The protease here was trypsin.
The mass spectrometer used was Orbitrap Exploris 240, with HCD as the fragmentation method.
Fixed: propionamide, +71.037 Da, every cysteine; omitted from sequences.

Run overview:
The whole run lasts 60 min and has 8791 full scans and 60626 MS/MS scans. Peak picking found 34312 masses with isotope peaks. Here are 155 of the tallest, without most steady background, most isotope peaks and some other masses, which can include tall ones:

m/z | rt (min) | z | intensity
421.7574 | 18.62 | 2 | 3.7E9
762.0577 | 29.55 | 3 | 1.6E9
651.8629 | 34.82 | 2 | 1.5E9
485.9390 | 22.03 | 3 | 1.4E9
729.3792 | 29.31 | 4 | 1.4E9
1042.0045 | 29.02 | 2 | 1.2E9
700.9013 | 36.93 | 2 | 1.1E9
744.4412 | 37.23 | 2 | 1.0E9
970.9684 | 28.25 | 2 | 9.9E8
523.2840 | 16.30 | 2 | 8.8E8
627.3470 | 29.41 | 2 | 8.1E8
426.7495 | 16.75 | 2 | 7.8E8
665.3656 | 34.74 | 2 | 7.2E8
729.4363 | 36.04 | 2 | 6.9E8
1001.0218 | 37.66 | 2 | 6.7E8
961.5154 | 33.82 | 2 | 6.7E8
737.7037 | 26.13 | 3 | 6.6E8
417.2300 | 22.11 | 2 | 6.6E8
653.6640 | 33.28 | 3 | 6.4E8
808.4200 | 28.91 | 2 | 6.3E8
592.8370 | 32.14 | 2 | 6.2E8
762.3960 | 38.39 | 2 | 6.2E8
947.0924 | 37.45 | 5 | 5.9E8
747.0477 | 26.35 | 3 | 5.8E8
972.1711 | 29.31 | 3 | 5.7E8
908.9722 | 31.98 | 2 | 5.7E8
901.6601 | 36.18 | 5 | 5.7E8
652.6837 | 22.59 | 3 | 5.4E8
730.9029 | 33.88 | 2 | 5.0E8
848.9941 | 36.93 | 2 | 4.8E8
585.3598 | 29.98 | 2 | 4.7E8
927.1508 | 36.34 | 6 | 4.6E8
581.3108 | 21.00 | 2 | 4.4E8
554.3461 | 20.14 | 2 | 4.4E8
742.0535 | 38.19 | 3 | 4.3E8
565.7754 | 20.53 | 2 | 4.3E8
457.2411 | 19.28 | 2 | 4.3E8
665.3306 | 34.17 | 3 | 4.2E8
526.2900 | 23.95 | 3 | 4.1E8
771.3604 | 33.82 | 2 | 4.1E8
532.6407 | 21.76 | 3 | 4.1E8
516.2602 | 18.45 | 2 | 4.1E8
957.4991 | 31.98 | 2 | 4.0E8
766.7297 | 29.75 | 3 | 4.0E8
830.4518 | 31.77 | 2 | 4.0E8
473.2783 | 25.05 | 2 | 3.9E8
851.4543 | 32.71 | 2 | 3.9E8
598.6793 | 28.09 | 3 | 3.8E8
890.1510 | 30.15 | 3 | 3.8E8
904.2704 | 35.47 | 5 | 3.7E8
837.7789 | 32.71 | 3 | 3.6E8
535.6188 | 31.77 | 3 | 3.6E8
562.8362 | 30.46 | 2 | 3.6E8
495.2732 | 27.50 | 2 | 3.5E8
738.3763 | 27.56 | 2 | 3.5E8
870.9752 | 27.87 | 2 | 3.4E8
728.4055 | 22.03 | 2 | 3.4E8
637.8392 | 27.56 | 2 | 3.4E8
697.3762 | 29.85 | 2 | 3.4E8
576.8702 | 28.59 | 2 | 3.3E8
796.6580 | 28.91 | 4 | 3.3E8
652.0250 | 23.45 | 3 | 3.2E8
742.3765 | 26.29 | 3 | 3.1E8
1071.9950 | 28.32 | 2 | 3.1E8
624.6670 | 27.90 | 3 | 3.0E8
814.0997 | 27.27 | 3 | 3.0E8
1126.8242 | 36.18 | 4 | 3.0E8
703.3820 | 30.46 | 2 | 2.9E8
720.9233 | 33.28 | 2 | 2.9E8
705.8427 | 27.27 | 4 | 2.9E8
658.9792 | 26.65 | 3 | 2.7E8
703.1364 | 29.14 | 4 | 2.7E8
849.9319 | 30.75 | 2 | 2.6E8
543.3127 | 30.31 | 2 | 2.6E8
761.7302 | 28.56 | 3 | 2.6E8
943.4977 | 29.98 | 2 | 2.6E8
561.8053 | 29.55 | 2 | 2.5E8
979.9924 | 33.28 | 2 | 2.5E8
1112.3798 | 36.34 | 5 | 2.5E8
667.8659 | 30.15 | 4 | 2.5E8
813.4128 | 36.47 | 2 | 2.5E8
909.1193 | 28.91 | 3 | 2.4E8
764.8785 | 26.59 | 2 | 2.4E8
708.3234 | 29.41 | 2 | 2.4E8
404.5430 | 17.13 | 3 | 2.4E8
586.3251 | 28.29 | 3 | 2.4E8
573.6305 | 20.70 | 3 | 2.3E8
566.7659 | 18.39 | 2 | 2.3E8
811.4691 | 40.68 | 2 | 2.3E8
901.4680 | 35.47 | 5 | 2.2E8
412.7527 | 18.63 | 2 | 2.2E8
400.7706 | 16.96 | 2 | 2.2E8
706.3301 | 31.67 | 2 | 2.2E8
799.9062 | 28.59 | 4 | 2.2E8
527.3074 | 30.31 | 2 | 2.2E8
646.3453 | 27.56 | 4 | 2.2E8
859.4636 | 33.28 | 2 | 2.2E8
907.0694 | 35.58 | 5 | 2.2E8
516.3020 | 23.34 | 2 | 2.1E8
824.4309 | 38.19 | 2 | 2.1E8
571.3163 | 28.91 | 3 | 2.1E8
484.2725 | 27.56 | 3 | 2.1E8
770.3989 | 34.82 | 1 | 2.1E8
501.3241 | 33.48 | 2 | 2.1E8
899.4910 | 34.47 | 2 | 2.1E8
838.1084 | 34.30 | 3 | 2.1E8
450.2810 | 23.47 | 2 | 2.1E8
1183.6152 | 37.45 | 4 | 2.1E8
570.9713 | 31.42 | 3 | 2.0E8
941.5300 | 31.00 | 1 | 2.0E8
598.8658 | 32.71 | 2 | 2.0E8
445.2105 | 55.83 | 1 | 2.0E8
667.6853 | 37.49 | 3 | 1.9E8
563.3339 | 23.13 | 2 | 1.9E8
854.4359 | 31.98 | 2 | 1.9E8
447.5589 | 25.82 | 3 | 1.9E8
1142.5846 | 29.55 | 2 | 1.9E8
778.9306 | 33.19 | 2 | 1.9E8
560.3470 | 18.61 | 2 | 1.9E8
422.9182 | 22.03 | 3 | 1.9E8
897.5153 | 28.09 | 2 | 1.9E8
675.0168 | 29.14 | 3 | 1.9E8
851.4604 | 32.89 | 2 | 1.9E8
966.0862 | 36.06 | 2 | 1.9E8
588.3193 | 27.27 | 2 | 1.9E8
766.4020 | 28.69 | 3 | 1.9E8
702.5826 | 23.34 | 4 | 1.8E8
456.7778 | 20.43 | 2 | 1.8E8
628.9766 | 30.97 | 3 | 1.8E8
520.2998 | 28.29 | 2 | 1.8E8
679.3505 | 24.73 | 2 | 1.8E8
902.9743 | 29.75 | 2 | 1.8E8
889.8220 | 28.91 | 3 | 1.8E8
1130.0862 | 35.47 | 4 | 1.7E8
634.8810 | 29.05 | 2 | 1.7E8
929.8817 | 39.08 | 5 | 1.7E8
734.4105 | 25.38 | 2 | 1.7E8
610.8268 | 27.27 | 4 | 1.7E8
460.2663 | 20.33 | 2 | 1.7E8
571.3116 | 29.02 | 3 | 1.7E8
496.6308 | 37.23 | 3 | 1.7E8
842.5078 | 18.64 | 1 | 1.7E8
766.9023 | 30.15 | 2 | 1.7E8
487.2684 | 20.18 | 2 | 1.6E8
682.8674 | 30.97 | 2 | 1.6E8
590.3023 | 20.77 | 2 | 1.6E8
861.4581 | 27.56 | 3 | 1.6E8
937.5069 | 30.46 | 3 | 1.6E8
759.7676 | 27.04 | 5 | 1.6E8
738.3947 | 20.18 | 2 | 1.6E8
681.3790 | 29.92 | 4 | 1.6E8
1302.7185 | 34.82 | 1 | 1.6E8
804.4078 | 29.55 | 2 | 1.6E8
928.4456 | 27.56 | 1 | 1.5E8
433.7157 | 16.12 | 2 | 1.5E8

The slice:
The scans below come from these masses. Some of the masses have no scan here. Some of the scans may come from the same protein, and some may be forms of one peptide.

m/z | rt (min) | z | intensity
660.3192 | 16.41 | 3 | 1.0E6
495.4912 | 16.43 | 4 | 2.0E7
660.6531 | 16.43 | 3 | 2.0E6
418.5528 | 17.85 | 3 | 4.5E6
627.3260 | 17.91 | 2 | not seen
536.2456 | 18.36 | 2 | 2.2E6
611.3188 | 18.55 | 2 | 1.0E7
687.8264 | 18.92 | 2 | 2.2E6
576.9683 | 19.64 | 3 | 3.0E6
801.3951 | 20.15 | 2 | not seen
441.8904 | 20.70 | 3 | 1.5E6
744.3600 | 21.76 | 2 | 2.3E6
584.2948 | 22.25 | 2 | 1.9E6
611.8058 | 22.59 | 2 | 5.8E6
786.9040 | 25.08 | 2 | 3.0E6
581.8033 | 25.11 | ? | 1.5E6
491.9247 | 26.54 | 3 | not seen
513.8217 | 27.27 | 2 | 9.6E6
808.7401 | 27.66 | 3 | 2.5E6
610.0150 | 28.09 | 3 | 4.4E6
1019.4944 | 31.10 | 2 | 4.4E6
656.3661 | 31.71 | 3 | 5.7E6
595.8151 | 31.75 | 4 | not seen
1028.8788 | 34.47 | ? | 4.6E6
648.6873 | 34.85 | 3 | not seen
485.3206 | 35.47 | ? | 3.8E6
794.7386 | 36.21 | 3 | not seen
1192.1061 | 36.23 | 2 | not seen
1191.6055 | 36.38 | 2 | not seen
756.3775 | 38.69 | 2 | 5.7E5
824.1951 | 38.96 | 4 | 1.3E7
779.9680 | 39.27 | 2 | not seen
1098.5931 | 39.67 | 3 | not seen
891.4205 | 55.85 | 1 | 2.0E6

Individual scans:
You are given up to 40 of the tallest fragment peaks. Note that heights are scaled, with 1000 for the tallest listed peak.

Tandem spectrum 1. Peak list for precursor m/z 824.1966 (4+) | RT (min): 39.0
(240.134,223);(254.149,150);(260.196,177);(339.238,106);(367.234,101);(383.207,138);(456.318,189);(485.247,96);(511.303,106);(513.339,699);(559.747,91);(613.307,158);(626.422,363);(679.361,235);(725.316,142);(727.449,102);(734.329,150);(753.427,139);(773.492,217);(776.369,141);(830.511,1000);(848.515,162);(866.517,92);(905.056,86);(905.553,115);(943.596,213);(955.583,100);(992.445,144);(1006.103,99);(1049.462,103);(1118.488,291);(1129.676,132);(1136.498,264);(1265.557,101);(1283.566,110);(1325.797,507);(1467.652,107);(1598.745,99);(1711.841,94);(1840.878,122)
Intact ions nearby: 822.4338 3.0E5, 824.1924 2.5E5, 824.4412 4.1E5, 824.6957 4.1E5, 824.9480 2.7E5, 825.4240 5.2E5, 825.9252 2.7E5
Rank 1: ALYHQYTDGSFTTILEKPVWLGFLGPVIK - very strong
Fragment annotation: y8 = 830.511 | y5 = 513.339 | y12 = 1325.797 | y6 = 626.422 | b10-H2O = 1118.488 | b10 = 1136.498 | y7 = 773.492 | y9 = 943.596 | y4 = 456.318 | y2 = 260.196 | y15++ = 848.515 | b5 = 613.307 | b13-H2O++ = 734.329 | int GPV = 254.149 | b8 = 992.445 | b6 = 776.369 | int PVW = 383.207 | y10 = 1129.676 | b16 = 1840.878 | y16++ iso1 = 905.553 | b11 = 1283.566 | b13-H2O = 1467.652 | int KPVW = 511.303 | b9 = 1049.462 | y13++ = 727.449 | int LGPV = 367.234 | b11-H2O = 1265.557 | y17++ = 955.583 | y18++ = 1006.103 | b14 = 1598.745 | b4 = 485.247 | b15 = 1711.841 | b10-H2O++ = 559.747 | y16++ = 905.056

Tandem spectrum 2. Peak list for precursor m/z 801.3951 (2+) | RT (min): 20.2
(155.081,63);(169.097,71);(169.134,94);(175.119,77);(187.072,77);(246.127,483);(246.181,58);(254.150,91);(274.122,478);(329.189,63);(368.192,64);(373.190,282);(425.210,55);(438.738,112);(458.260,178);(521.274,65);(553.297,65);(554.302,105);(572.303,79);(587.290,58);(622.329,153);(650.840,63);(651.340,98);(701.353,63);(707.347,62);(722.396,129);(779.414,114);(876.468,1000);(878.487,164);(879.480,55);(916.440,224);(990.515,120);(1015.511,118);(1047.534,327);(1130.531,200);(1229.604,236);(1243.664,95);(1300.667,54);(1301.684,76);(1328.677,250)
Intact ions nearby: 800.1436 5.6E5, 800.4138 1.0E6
Rank 1: CVVVDVSQENPDVK - very strong
Fragment annotation: a2 = 246.127 | b2 = 274.122 | b3 = 373.190 | y12 = 1328.677 | y11 = 1229.604 | y8 = 916.440 | y10 = 1130.531 | y4 = 458.260 | y9 = 1015.511 | y5-H2O = 554.302 | y5 = 572.303 | y6 = 701.353 | y2 = 246.181 | b5 = 587.290

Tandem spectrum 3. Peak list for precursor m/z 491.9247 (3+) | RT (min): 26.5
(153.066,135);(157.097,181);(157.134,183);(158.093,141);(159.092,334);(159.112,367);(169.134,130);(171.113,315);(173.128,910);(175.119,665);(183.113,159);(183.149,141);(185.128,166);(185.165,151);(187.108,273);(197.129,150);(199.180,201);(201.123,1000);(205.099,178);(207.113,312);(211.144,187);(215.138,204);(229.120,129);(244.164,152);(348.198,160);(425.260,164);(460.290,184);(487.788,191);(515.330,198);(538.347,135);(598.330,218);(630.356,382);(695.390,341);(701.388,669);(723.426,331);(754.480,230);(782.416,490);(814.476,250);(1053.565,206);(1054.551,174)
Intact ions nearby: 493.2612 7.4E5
Rank 1: FSSVSGWGQLLHR - strong
Fragment annotation: y1 = 175.119 | imm. W = 159.092 | y6 = 723.426 | a2 = 207.113 | y9 = 1053.565 | y3 = 425.260 | y1-NH3 = 158.093 | y4 = 538.347

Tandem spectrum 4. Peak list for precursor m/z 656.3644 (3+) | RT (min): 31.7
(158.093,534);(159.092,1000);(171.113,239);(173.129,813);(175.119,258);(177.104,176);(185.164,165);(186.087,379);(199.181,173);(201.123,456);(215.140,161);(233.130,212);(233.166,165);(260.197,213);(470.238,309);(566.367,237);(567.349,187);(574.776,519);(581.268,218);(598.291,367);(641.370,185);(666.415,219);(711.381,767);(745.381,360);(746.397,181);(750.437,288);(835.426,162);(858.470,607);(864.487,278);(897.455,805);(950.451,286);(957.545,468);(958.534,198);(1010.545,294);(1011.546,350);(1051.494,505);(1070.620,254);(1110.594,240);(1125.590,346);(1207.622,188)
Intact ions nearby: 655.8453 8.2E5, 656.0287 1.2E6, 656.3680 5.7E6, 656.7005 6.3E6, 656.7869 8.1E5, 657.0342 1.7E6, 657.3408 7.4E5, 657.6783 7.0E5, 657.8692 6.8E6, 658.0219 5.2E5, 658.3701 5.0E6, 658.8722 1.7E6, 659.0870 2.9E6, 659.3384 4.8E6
Rank 1: GFSPKEVLVLWLQGHEK - strong
Fragment annotation: imm. W = 159.092 | y7 = 897.455 | y6 = 711.381 | b8 = 858.470 | int QG-CO = 158.093 | b9 = 957.545 | int QG = 186.087 | y5 = 598.291 | b7 = 745.381 | y8 iso1 = 1011.546 | y4 = 470.238 | y8 = 1010.545 | b10 = 1070.620 | int PKEVLV = 666.415 | y5-NH3 = 581.268 | int PKEVL = 567.349 | a2 = 177.104

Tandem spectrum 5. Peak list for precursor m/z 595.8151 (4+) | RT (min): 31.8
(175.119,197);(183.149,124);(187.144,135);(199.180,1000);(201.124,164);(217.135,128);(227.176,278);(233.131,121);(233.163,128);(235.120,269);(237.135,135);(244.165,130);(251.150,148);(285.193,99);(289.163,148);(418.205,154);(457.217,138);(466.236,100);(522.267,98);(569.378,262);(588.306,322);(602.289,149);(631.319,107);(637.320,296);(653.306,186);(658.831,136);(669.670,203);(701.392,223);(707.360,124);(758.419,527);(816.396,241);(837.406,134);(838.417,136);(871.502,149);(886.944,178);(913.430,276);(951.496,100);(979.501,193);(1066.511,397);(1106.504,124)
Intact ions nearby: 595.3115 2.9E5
Rank 1: LIFPHVELDLHSYDLGIENR - very strong
Fragment annotation: a2 = 199.180 | y9 = 1066.511 | y5 = 588.306 | y16+++ = 637.320 | b2 = 227.176 | int PH = 235.120 | y6 = 701.392 | y17+++ = 669.670 | y1 = 175.119 | y8 = 979.501 | y15++ = 886.944 | y3 = 418.205 | y10++ = 602.289 | int LH = 251.150 | y2 = 289.163 | y11++ = 658.831 | int HV = 237.135 | y14++ = 837.406 | b13+++ = 522.267

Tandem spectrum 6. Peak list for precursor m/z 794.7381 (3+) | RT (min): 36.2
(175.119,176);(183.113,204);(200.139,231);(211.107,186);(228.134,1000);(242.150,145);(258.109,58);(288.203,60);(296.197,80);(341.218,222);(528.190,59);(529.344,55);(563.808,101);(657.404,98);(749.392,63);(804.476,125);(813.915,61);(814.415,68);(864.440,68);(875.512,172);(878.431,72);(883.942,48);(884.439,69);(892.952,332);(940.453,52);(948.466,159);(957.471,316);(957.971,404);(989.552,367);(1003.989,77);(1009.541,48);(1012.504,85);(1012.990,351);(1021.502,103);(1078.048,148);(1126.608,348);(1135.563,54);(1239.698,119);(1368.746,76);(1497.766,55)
Rank 1: LNLQEGTEEELHNAFQQLLR - very strong
Fragment annotation: b2 = 228.134 | y16++ iso1 = 957.971 | y8 = 989.552 | y17-NH3++ = 1012.990 | y9 = 1126.608 | y15++ = 892.952 | y16++ = 957.471 | a2 = 200.139 | b3 = 341.218 | b2-NH3 = 211.107 | y1 = 175.119 | y7 = 875.512 | y16-H2O++ = 948.466 | y18++ = 1078.048 | int LQ = 242.150 | y6 = 804.476 | y10 = 1239.698 | y17++ = 1021.502 | y9++ = 563.808 | y5 = 657.404 | y17-H2O++ = 1012.504 | y11 = 1368.746 | y15-NH3++ = 884.439 | y13++ iso1 = 814.415 | y14++ = 864.440 | y12++ = 749.392 | y13++ = 813.915 | y2 = 288.203 | int QE = 258.109 | y12 = 1497.766 | y4 = 529.344 | y15-H2O++ = 883.942

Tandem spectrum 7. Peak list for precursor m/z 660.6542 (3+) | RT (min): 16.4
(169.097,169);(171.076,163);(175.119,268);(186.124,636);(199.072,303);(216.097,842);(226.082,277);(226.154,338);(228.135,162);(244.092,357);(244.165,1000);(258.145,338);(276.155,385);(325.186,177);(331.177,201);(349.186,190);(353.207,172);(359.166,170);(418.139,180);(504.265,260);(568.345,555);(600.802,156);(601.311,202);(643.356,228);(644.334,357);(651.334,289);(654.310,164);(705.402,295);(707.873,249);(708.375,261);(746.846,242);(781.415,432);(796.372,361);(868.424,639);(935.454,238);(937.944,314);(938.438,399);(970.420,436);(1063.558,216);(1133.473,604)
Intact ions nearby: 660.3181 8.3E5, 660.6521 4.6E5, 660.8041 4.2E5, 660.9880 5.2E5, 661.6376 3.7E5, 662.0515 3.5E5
Rank 1: NECFLTHKDDHPNLPK with an M+1 precursor - very strong
Fragment annotation: y2 = 244.165 | a2 = 216.097 | y14++ = 868.424 | y5 = 568.345 | y13++ = 781.415 | b2 = 244.092 | y2-H2O = 226.154 | y6 = 705.402 | y11++ = 651.334 | b2-H2O = 226.082 | y12++ iso1 = 708.375 | y12++ = 707.873 | y8 = 935.454 | y9 = 1063.558 | b3 = 418.139 | int PNL = 325.186 | y6++ = 353.207 | p-H2O+++ = 654.310 | int NL = 228.135 | y10++ = 600.802

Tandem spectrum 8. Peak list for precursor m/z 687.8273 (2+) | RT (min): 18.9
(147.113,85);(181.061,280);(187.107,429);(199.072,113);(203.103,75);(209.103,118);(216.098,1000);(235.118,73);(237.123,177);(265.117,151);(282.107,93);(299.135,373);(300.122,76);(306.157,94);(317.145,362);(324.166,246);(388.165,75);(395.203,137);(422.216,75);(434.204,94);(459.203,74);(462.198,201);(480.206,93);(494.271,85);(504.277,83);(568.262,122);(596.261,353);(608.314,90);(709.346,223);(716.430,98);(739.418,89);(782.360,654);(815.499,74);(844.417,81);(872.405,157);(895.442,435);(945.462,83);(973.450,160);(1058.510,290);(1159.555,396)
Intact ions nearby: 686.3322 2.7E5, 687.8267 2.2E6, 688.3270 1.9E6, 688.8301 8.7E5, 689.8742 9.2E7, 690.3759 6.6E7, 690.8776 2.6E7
Rank 1: SQTYICNVAHPA - very strong
Fragment annotation: b2 = 216.098 | y7 = 782.360 | y8 = 895.442 | y2 = 187.107 | y10 = 1159.555 | b3-H2O = 299.135 | b3 = 317.145 | y9 = 1058.510 | y3 = 324.166 | b4-H2O = 462.198 | int TY-CO = 237.123 | int TY = 265.117 | y4 = 395.203 | int AH = 209.103 | b2-NH3 = 199.072 | y3-H2O = 306.157 | b4 = 480.206 | y6 = 608.314 | y5 = 494.271 | int NVAH = 422.216 | int CNV = 388.165 | int CNVA = 459.203 | int HP = 235.118

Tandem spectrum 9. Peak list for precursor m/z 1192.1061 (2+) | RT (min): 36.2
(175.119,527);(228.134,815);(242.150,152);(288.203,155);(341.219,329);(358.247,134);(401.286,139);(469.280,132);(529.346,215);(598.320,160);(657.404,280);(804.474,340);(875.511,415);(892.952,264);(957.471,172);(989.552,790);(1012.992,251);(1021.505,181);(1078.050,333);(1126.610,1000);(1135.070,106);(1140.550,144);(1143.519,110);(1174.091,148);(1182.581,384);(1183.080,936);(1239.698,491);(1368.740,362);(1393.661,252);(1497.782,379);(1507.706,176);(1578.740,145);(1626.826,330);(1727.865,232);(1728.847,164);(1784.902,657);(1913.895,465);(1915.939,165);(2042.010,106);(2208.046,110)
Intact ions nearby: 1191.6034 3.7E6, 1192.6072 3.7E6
Rank 1: LNLQEGTEEELHNAFQQLLR with an M+1 precursor - very strong
Fragment annotation: y9 = 1126.610 | b2 = 228.134 | y8 = 989.552 | y15 = 1784.902 | y1 = 175.119 | y10 = 1239.698 | y7 = 875.511 | y12 = 1497.782 | y11 = 1368.740 | y6 = 804.474 | y18++ = 1078.050 | y13 = 1626.826 | b3 = 341.219 | y5 = 657.404 | y15++ = 892.952 | b12 = 1393.661 | y17-NH3++ = 1012.992 | y14 = 1727.865 | y4 = 529.346 | y17++ = 1021.505 | b13 = 1507.706 | y16++ = 957.471 | b5 = 598.320 | y2 = 288.203 | int LQ = 242.150 | b14 = 1578.740 | y3 = 401.286 | b4 = 469.280 | b10 = 1143.519 | y19++ = 1135.070 | y17 = 2042.010

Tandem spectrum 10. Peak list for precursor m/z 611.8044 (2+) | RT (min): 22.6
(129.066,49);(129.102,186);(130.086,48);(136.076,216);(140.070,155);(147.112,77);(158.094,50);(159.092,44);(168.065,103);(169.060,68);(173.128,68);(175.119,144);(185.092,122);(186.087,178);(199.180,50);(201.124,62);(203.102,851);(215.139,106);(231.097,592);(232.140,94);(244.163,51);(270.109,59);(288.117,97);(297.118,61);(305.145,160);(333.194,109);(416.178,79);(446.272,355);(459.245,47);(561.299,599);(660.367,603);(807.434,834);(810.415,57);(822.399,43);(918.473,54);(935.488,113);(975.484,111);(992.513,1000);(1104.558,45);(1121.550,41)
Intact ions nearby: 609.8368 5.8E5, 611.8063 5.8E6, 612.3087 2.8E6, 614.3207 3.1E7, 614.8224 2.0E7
Rank 1: TEGQFVDLTGR - very strong
Fragment annotation: y9 = 992.513 | a2 = 203.102 | y7 = 807.434 | y6 = 660.367 | y5 = 561.299 | b2 = 231.097 | y4 = 446.272 | int GQ = 186.087 | y1 = 175.119 | y8 = 935.488 | y9-NH3 = 975.484 | int LT = 215.139 | b3 = 288.117 | y2 = 232.140 | b4 = 416.178 | b3-H2O = 270.109 | y8-NH3 = 918.473 | y1-NH3 = 158.094 | y8-H2O++ = 459.245 | y10 = 1121.550

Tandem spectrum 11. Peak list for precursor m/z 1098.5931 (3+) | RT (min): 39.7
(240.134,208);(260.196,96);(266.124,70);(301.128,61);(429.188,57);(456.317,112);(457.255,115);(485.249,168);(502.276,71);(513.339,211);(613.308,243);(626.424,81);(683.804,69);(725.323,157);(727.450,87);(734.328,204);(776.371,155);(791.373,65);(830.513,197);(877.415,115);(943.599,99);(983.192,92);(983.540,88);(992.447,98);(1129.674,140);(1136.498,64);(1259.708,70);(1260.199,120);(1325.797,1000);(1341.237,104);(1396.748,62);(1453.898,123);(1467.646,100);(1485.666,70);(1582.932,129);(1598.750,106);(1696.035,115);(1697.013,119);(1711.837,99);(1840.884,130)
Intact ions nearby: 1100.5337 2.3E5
Same neutral mass as scan 1, at another charge. Recurring here: that scan's y4, y5, y6, y8, y9, y10, y12 and y13++.
Rank 1: ALYHQYTDGSFTTILEKPVWLGFLGPVIK - very strong
Fragment annotation: y12 = 1325.797 | b5 = 613.308 | y5 = 513.339 | b13-H2O++ = 734.328 | y8 = 830.513 | b4 = 485.249 | b6 = 776.371 | y10 = 1129.674 | b16 = 1840.884 | y14 = 1582.932 | y13 = 1453.898 | y23++ iso1 = 1260.199 | y15 = 1696.035 | a4 = 457.255 | b7 = 877.415 | y4 = 456.317 | b14 = 1598.750 | y24++ = 1341.237 | b13-H2O = 1467.646 | b15 = 1711.837 | y9 = 943.599 | b8 = 992.447 | y2 = 260.196 | y13++ = 727.450 | y6 = 626.424 | int HQ = 266.124 | y23++ = 1259.708 | b13 = 1485.666 | b12-H2O++ = 683.804 | b14-NH3++ = 791.373 | b10 = 1136.498 | y25-NH3++ = 1396.748 | int YH = 301.128 | int YHQ = 429.188

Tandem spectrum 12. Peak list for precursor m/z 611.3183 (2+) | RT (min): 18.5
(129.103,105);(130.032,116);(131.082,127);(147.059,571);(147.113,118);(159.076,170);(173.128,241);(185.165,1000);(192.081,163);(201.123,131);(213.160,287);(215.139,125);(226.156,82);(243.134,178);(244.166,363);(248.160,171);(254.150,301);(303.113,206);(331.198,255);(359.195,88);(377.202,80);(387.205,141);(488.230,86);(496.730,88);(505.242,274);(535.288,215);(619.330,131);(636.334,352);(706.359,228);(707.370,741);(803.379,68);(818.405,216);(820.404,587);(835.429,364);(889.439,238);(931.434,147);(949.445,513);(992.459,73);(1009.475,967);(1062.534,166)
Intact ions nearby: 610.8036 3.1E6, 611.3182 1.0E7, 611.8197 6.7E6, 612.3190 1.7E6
Rank 1: LVCQATGFSPK - very strong
Fragment annotation: a2 = 185.165 | y9 = 1009.475 | y7 = 707.370 | y8 = 835.429 | y2 = 244.166 | y6 = 636.334 | b2 = 213.160 | y9++ = 505.242 | y3 = 331.198 | y8-NH3 = 818.405 | y5 = 535.288 | int CQ = 303.113 | int TG = 159.076 | b3 = 387.205 | int TG-CO = 131.082 | y1 = 147.113 | y1-H2O = 129.103 | y9-NH3++ = 496.730 | y2-H2O = 226.156

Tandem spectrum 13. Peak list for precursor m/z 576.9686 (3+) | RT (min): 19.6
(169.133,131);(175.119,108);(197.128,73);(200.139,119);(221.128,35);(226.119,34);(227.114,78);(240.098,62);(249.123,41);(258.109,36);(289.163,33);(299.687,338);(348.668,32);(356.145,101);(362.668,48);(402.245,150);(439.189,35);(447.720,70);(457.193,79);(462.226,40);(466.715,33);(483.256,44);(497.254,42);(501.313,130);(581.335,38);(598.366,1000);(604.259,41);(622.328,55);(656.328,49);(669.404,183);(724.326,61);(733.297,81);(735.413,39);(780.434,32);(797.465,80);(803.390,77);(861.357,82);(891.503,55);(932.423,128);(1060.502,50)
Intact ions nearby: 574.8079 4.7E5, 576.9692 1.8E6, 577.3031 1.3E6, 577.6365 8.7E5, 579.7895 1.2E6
Rank 1: VELDRQFDGAPVQVR - strong
Fragment annotation: y5 = 598.366 | y5++ = 299.687 | y6 = 669.404 | y3 = 402.245 | int PV-CO = 169.133 | y4 = 501.313 | y1 = 175.119 | int PV = 197.128 | b9 = 1060.502 | y5-NH3 = 581.335 | int GAP = 226.119

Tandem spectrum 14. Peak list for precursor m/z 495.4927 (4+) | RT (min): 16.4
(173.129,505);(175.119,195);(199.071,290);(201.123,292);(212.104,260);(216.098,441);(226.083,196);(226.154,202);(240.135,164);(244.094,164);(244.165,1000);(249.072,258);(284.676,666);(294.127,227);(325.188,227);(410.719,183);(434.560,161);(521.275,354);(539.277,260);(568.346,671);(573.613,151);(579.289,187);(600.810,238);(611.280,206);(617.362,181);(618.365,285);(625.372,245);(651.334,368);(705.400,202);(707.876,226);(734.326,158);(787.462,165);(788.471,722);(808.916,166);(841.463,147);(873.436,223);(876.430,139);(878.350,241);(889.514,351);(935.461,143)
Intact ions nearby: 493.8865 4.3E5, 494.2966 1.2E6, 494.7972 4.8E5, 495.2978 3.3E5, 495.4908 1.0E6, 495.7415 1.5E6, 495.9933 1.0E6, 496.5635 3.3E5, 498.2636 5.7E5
Rank 1: NECFLTHKDDHPNLPK - very strong
Fragment annotation: y2 = 244.165 | y5 = 568.346 | y5++ = 284.676 | a2 = 216.098 | y11++ = 651.334 | y13+++ = 521.275 | int PN = 212.104 | y10++ = 600.810 | int PNL = 325.188 | y12++ = 707.876 | y6 = 705.400 | y2-H2O = 226.154 | b2-H2O = 226.083 | y14+++ = 579.289 | y7++ = 410.719 | b2 = 244.094 | y11+++ = 434.560 | y8 = 935.461

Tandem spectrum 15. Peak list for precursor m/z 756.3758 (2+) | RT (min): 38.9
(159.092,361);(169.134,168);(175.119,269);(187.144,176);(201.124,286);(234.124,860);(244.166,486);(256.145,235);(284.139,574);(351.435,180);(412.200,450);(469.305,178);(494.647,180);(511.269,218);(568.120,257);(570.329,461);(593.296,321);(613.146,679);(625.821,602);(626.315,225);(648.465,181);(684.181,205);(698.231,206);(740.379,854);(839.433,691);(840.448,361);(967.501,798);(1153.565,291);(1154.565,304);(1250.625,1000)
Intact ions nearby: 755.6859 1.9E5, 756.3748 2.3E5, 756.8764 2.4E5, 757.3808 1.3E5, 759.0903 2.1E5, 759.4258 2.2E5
Rank 1: NFPWQVFFSSPR - very strong
Fragment annotation: y10 = 1250.625 | a2 = 234.124 | y6 = 740.379 | y8 = 967.501 | y7 = 839.433 | y10++ = 625.821 | int PW = 284.139 | int PWQ = 412.200 | imm. W = 159.092 | y5 = 593.296 | b9 iso1 = 1154.565 | b9 = 1153.565 | y1 = 175.119 | int PW-CO = 256.145 | int PWQV = 511.269

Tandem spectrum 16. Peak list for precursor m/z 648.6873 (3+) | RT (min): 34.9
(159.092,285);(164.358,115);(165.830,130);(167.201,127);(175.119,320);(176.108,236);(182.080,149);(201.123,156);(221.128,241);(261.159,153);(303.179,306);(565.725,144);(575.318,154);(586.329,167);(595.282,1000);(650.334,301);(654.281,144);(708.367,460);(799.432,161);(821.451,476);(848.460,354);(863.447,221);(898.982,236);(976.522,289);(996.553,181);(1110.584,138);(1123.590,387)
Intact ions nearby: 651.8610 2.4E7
Rank 1: FTVDRPFLFLIYEQR - strong
Fragment annotation: y4 = 595.282 | y6 = 821.451 | y5 = 708.367 | b9 = 1123.590 | y13++ = 848.460 | y1 = 175.119 | y2 = 303.179 | b8 = 976.522 | a2 = 221.128 | y14++ = 898.982 | b7 = 863.447 | int TV = 201.123 | int FL = 261.159

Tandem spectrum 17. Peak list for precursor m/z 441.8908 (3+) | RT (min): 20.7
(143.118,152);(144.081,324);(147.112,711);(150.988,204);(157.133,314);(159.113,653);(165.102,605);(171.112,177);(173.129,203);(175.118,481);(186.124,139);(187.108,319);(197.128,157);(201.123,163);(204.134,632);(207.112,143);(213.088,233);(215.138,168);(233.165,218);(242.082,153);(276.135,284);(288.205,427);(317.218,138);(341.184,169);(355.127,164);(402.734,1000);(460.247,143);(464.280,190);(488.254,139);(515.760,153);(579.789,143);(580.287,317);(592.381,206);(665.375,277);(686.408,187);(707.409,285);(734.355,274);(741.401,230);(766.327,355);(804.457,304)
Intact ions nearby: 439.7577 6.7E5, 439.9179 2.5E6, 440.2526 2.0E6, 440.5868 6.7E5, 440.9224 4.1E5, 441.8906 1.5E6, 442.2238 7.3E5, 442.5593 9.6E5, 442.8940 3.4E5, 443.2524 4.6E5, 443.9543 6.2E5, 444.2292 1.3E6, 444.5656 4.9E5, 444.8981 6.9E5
Rank 1: FQEDPDKFLGK - very strong
Fragment annotation: y7++ = 402.734 | y1 = 147.112 | y3++ = 159.113 | y2 = 204.134 | y2-NH3 = 187.108 | y10-NH3++ = 580.287 | y7 = 804.457 | y6 = 707.409 | b2 = 276.135 | int DP = 213.088 | y5 = 592.381 | int LG = 171.112 | int PDK = 341.184 | y9-H2O++ = 515.760 | int LG-CO = 143.118 | y8++ = 460.247 | y10-H2O++ = 579.789 | y2-H2O = 186.124 | y3 = 317.218

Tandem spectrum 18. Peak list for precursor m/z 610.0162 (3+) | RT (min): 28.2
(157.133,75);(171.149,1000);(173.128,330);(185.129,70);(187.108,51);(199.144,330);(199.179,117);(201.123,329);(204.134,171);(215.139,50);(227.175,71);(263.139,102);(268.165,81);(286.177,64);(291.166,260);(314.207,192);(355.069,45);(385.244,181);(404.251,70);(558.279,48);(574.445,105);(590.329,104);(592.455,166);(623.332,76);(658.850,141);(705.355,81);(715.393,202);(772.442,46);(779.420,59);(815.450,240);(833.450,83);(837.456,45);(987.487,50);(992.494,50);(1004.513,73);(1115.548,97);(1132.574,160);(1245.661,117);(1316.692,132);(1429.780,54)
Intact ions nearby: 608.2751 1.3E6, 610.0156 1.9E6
Rank 1: VVSVLPIQHQHWLSGK - moderate
Fragment annotation: a2 = 171.149 | int LS-CO = 173.128 | b2 = 199.144 | int LS = 201.123 | y3 = 291.166 | y14++ = 815.450 | b4 = 385.244 | y2 = 204.134 | y5 = 590.329 | b3-H2O = 268.165 | y4 = 404.251 | b3 = 286.177 | y2-NH3 = 187.108 | y8 = 992.494

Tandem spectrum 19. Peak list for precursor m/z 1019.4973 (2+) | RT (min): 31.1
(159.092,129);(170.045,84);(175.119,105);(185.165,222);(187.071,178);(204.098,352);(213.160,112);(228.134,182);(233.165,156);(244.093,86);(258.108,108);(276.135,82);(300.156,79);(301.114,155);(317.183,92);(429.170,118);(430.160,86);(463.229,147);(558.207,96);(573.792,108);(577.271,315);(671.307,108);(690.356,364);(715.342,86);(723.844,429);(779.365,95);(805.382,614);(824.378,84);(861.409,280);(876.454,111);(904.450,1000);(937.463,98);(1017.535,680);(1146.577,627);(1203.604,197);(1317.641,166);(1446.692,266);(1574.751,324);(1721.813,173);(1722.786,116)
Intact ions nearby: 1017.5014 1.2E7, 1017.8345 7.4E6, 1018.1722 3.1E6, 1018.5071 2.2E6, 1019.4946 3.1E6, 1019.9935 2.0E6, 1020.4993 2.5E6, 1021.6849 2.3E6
Rank 1: LGEYNIEVVEGNEQFINA - strong
Fragment annotation: b9 = 1017.535 | b10 = 1146.577 | b6 = 690.356 | y2 = 204.098 | b14 = 1574.751 | b5 = 577.271 | b13 = 1446.692 | b11 = 1203.604 | y2-NH3 = 187.071 | b15 = 1721.813 | b12 = 1317.641 | int EGN = 301.114 | b4 = 463.229 | int EQ = 258.108 | y3 = 317.183 | int NE = 244.093 | int EGNE = 430.160 | int QF = 276.135 | b3 = 300.156

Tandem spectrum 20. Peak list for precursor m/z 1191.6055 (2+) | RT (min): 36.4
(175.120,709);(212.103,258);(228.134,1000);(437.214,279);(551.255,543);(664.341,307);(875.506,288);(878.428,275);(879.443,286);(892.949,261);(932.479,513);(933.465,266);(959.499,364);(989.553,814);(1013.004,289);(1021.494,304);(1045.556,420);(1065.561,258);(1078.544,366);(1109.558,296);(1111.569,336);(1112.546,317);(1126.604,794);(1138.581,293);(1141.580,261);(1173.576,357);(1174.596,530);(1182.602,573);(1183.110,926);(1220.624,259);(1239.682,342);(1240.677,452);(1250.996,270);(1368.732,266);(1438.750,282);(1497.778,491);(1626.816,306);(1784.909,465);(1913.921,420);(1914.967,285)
The same neutral mass as scan 6, at another charge and at about the same time. Shared peaks include scan 6's y7, y8, y9, y10, y11, y12, y15++ and y17++.
Rank 1: LNLQEGTEEELHNAFQQLLR - very strong
Fragment annotation: b2 = 228.134 | p-NH3++ = 1183.110 | y8 = 989.553 | y9 = 1126.604 | y1 = 175.120 | p-H2O++ = 1182.602 | y12 = 1497.778 | y15 = 1784.909 | y10 iso1 = 1240.677 | y16 = 1913.921 | y10 = 1239.682 | y13 = 1626.816 | y17++ = 1021.494 | y7 = 875.506 | y11 = 1368.732 | y15++ = 892.949

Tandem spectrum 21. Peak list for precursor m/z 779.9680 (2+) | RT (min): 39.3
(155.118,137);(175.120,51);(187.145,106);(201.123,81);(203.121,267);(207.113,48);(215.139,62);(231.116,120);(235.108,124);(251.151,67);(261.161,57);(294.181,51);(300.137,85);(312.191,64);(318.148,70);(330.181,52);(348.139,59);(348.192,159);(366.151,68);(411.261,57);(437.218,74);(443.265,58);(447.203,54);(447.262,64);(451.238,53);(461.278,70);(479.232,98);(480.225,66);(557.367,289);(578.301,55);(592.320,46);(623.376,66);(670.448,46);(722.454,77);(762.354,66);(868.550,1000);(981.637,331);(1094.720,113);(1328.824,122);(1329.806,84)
Rank 1: VMSFLLPTLPTLVK - very strong
Fragment annotation: y8 = 868.550 | y9 = 981.637 | y5 = 557.367 | a2 = 203.121 | int SFL = 348.192 | int SF = 235.108 | y12 = 1328.824 | b2 = 231.116 | y10 = 1094.720 | int TL-CO = 187.145 | int MSFL = 479.232 | b3-H2O = 300.137 | b3 = 318.148 | int SFLL = 461.278 | int MSF = 366.151 | int PTLPTL = 623.376 | int LPT = 312.191 | int TL = 215.139 | int MSF-H2O = 348.139 | int PTLV = 411.261 | int FL = 261.161 | b5 = 578.301 | b4-H2O = 447.203 | int SFL-H2O = 330.181 | int LPT-H2O = 294.181 | int SF-CO = 207.113 | y6 = 670.448

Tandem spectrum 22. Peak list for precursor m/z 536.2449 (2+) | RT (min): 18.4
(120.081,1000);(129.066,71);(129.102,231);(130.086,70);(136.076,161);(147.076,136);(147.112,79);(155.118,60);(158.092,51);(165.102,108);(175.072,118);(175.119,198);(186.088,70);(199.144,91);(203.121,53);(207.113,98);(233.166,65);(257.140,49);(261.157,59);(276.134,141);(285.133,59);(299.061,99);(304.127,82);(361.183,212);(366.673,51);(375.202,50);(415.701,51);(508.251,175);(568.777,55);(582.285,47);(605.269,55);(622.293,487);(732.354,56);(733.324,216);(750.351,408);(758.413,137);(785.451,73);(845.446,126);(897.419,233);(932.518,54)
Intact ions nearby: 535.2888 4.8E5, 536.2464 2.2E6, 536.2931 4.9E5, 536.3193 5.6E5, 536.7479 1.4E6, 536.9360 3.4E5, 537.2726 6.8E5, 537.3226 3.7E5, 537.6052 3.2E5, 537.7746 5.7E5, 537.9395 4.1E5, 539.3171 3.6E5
Rank 1: SSFQNFGER - very strong
Fragment annotation: imm. F = 120.081 | y5 = 622.293 | y6 = 750.351 | y7 = 897.419 | y6-NH3 = 733.324 | y3 = 361.183 | y1 = 175.119 | y4 = 508.251 | int FQ = 276.134 | a2 = 147.076 | b2 = 175.072 | b3-H2O = 304.127 | y5-NH3 = 605.269 | y1-NH3 = 158.092 | y6-H2O++ = 366.673

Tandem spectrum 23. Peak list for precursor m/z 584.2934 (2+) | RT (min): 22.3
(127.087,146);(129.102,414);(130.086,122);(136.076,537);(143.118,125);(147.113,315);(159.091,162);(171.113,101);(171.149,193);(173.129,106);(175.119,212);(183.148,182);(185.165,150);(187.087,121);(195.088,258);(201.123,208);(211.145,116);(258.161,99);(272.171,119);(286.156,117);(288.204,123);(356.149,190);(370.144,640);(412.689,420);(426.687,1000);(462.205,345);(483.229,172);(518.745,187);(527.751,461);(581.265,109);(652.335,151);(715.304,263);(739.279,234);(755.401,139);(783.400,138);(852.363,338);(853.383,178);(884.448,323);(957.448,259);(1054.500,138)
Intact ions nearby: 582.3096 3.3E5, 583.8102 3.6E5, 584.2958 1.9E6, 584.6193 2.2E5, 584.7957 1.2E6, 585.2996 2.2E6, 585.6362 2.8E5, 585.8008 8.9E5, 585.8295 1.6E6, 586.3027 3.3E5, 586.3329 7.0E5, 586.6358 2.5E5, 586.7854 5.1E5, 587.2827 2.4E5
Rank 1: LPCSENHLAL - very strong
Fragment annotation: b7++ = 426.687 | y9++ = 527.751 | b7 = 852.363 | b6 = 715.304 | y8 = 957.448 | int PCSENH = 739.279 | b9++ = 518.745 | a2 = 183.148 | b8++ = 483.229 | y7 = 783.400 | y9 = 1054.500 | b2 = 211.145

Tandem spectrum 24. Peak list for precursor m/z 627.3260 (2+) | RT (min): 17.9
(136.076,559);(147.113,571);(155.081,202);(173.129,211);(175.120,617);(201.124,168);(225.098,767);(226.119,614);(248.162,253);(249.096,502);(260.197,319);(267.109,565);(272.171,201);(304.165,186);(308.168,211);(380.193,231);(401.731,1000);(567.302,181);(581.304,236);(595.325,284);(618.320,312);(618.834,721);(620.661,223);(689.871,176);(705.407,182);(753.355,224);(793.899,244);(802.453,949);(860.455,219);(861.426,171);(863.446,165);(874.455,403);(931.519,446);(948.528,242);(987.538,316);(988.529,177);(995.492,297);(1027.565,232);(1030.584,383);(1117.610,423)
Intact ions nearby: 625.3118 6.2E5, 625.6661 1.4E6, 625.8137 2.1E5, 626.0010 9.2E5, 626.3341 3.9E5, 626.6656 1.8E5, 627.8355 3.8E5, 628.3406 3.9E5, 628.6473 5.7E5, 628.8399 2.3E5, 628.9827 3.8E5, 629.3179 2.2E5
Rank 1: EHIGHVWFTK - very strong
Fragment annotation: y1 = 147.113 | b2 = 267.109 | b2-H2O = 249.096 | y7 = 874.455 | y8 = 987.538 | p-H2O++ = 618.320 | y2 = 248.162 | y4 = 581.304 | b3 = 380.193

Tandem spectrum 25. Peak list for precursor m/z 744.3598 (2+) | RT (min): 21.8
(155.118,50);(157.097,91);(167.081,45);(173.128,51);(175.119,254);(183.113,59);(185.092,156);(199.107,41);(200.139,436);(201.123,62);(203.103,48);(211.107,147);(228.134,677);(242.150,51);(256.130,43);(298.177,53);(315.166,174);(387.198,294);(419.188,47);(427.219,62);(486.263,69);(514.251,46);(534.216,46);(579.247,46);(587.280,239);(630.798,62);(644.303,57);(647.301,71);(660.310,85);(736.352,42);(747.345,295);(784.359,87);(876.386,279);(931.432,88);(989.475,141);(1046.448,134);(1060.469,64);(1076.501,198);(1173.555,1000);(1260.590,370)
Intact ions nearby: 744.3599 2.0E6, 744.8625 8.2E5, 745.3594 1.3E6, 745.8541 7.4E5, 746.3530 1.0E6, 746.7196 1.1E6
Rank 1: NLSPSLESCVPDR - very strong
Fragment annotation: y10 = 1173.555 | b2 = 228.134 | a2 = 200.139 | y11 = 1260.590 | y6 = 747.345 | y3 = 387.198 | y7 = 876.386 | y1 = 175.119 | y10++ = 587.280 | y9 = 1076.501 | b3 = 315.166 | int SP = 185.092 | b2-NH3 = 211.107 | y8 = 989.475 | int SP-CO = 157.097 | y5 = 660.310 | y4 = 486.263 | y11++ = 630.798 | int PSLE = 427.219 | int LS = 201.123 | int LS-H2O = 183.113 | int LSP = 298.177 | int LS-CO = 173.128 | int PSLES = 514.251 | int SP-H2O = 167.081

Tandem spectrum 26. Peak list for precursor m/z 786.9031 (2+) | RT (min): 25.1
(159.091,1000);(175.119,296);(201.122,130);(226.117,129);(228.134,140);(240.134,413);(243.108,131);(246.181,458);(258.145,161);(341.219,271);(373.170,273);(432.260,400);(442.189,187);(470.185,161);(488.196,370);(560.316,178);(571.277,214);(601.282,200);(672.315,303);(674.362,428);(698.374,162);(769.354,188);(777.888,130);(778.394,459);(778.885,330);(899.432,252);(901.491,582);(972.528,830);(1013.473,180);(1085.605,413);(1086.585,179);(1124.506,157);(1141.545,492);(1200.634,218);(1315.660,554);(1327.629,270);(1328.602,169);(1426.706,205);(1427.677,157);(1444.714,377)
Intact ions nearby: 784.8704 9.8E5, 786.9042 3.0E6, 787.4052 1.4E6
Rank 1: KEDDLANINQWVK - very strong
Fragment annotation: imm. W = 159.091 | y8 = 972.528 | y7 = 901.491 | y11 = 1315.660 | b10 = 1141.545 | p-NH3++ = 778.394 | y2 = 246.181 | y5 = 674.362 | b2-H2O = 240.134 | y9 = 1085.605 | y3 = 432.260 | y12 = 1444.714 | b4 = 488.196 | b6 = 672.315 | b3 = 373.170 | b11 = 1327.629 | b8 = 899.432 | y10 = 1200.634 | b10++ = 571.277 | b12 = 1426.706 | b5 = 601.282 | b9 = 1013.473 | y4 = 560.316 | b2 = 258.145 | b4-H2O = 470.185 | y12-NH3 = 1427.677 | b10-NH3 = 1124.506 | int NI = 228.134 | int NQ = 243.108 | p-H2O++ = 777.888

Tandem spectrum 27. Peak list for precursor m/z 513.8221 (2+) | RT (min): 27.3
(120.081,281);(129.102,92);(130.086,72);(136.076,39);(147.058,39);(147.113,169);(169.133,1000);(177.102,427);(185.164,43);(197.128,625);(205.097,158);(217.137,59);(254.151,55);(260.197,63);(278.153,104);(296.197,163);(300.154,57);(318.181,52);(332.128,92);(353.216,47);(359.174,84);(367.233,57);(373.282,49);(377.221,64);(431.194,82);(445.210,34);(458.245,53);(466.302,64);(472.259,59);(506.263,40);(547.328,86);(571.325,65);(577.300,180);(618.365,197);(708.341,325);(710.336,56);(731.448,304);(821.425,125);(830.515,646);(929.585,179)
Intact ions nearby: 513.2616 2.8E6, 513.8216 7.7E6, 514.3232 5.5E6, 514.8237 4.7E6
Rank 1: PVVIACLIK - very strong
Fragment annotation: a2 = 169.133 | y7 = 830.515 | b2 = 197.128 | y6 = 731.448 | y5 = 618.365 | y8 = 929.585 | y1 = 147.113 | b3 = 296.197 | y1-H2O = 129.102 | y4 = 547.328 | int IAC = 359.174 | y1-NH3 = 130.086 | y2 = 260.197 | int IACL = 472.259 | int VIAC = 458.245 | y3 = 373.282

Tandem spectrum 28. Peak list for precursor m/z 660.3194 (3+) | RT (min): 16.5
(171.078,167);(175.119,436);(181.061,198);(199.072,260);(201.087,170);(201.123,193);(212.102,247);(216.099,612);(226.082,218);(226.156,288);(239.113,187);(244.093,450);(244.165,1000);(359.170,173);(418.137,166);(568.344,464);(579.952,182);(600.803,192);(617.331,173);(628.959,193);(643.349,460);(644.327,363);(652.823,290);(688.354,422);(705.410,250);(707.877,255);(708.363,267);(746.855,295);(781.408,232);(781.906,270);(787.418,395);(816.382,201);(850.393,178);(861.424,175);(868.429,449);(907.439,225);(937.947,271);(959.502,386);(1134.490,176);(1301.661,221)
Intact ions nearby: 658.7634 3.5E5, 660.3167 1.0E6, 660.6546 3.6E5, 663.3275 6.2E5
The same neutral mass as scan 14, in a different charge state and at about the same time. The peaks in common include scan 14's b2, y2, y5, y6, y10++ and y12++.
Rank 1: NECFLTHKDDHPNLPK - very strong
Fragment annotation: y2 = 244.165 | a2 = 216.099 | y5 = 568.344 | b2 = 244.093 | y14++ = 868.429 | y2-H2O = 226.156 | y13++ iso1 = 781.906 | y12++ = 707.877 | y6 = 705.410 | y13++ = 781.408 | y11 = 1301.661 | b2-H2O = 226.082 | y10++ = 600.803 | b3 = 418.137

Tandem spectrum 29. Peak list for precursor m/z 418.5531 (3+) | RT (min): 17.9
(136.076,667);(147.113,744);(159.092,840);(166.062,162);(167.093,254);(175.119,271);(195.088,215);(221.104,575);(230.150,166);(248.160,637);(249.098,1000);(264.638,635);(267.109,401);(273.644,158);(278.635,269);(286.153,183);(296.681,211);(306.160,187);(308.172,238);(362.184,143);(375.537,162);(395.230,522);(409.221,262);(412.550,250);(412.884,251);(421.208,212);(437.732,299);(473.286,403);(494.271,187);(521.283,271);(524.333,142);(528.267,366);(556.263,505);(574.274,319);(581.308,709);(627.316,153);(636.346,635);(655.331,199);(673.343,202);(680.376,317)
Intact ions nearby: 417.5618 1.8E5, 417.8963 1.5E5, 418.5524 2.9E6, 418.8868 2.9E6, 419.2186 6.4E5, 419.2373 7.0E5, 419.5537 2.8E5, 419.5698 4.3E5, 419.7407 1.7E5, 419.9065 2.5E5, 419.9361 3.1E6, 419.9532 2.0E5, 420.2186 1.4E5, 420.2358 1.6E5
The same neutral mass as scan 24, in a different charge state and at about the same time. The peaks in common include that scan's b2, y1, y2 and y4.
Rank 1: EHIGHVWFTK - very strong
Fragment annotation: b2-H2O = 249.098 | imm. W = 159.092 | y1 = 147.113 | y4 = 581.308 | y2 = 248.160 | y3 = 395.230 | b5-H2O = 556.263 | b2 = 267.109 | b5 = 574.274 | y5 = 680.376 | y7++ = 437.732 | b5-H2O++ = 278.635 | y6++ = 409.221 | int GH-CO = 167.093 | p-H2O+++ iso1 = 412.884 | p-H2O+++ = 412.550 | int HIG = 308.172 | int GH = 195.088 | b7-H2O++ = 421.208 | b6 = 673.343 | b6-H2O = 655.331 | y8++ = 494.271 | int VW = 286.153 | y2-H2O = 230.150 | y9+++ = 375.537 | b3-H2O = 362.184

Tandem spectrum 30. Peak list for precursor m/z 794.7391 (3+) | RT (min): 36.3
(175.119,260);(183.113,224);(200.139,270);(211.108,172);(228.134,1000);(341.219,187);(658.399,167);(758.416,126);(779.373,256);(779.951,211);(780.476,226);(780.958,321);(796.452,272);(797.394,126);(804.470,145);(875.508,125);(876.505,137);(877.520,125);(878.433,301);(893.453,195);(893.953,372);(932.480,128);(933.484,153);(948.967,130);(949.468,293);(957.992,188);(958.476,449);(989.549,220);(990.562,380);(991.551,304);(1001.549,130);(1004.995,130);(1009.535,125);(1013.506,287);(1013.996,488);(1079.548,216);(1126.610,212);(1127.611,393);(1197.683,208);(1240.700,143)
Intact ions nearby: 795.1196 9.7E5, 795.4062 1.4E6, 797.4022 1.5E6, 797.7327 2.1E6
The same neutral mass as scan 20, in a different charge state and at about the same time. Shared peaks include scan 20's b2, y1, y7, y8 and y9.
Rank 1: LNLQEGTEEELHNAFQQLLR - strong
Fragment annotation: b2 = 228.134 | y16-NH3++ iso1 = 949.468 | a2 = 200.139 | y1 = 175.119 | y8 = 989.549 | y9 = 1126.610 | b3 = 341.219 | b2-NH3 = 211.108 | y6 = 804.470 | y7 iso1 = 876.505 | y16-NH3++ = 948.967 | y7 = 875.508

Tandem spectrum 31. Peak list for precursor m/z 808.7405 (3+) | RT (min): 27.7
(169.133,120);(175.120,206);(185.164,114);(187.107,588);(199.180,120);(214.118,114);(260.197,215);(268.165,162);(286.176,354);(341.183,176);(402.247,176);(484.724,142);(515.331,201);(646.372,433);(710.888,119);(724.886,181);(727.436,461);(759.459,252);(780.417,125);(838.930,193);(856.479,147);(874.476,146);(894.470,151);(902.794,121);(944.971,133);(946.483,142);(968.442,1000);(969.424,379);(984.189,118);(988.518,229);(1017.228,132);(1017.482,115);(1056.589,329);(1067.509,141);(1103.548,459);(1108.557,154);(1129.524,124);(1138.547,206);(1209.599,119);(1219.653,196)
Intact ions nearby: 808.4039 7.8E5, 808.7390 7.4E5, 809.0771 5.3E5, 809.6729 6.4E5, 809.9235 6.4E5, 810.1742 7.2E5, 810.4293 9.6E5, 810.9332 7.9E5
Rank 1: VSVNLEESPAFLAVPGEKEQGSH - weak
Fragment annotation: y9 = 968.442 | b2 = 187.107 | b3 = 286.176 | y11 = 1138.547 | b3-H2O = 268.165 | y9++ = 484.724 | y10 = 1067.509

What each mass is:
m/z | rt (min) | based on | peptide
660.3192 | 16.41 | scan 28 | NECFLTHKDDHPNLPK
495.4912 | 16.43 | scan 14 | NECFLTHKDDHPNLPK
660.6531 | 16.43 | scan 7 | NECFLTHKDDHPNLPK with an M+1 precursor
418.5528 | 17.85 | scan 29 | EHIGHVWFTK
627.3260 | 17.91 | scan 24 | EHIGHVWFTK
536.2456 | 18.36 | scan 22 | SSFQNFGER
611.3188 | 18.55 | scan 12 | LVCQATGFSPK
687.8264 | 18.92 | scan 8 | SQTYICNVAHPA
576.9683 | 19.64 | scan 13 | VELDRQFDGAPVQVR
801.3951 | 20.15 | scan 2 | CVVVDVSQENPDVK
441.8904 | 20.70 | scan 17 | FQEDPDKFLGK
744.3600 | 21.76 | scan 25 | NLSPSLESCVPDR
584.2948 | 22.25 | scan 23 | LPCSENHLAL
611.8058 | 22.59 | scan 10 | TEGQFVDLTGR
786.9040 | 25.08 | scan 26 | KEDDLANINQWVK
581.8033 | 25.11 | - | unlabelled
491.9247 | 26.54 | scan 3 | FSSVSGWGQLLHR
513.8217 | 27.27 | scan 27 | PVVIACLIK
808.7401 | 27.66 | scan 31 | VSVNLEESPAFLAVPGEKEQGSH (uncertain)
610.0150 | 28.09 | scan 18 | VVSVLPIQHQHWLSGK (uncertain)
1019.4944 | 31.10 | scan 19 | LGEYNIEVVEGNEQFINA
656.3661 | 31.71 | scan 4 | GFSPKEVLVLWLQGHEK
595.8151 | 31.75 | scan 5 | LIFPHVELDLHSYDLGIENR
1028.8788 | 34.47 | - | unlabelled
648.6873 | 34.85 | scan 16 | FTVDRPFLFLIYEQR
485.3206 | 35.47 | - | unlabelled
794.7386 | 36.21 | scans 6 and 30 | LNLQEGTEEELHNAFQQLLR
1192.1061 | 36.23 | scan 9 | LNLQEGTEEELHNAFQQLLR with an M+1 precursor
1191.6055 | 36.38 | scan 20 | LNLQEGTEEELHNAFQQLLR
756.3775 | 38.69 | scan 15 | NFPWQVFFSSPR
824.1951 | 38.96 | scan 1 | ALYHQYTDGSFTTILEKPVWLGFLGPVIK
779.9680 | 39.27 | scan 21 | VMSFLLPTLPTLVK
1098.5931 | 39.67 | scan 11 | ALYHQYTDGSFTTILEKPVWLGFLGPVIK
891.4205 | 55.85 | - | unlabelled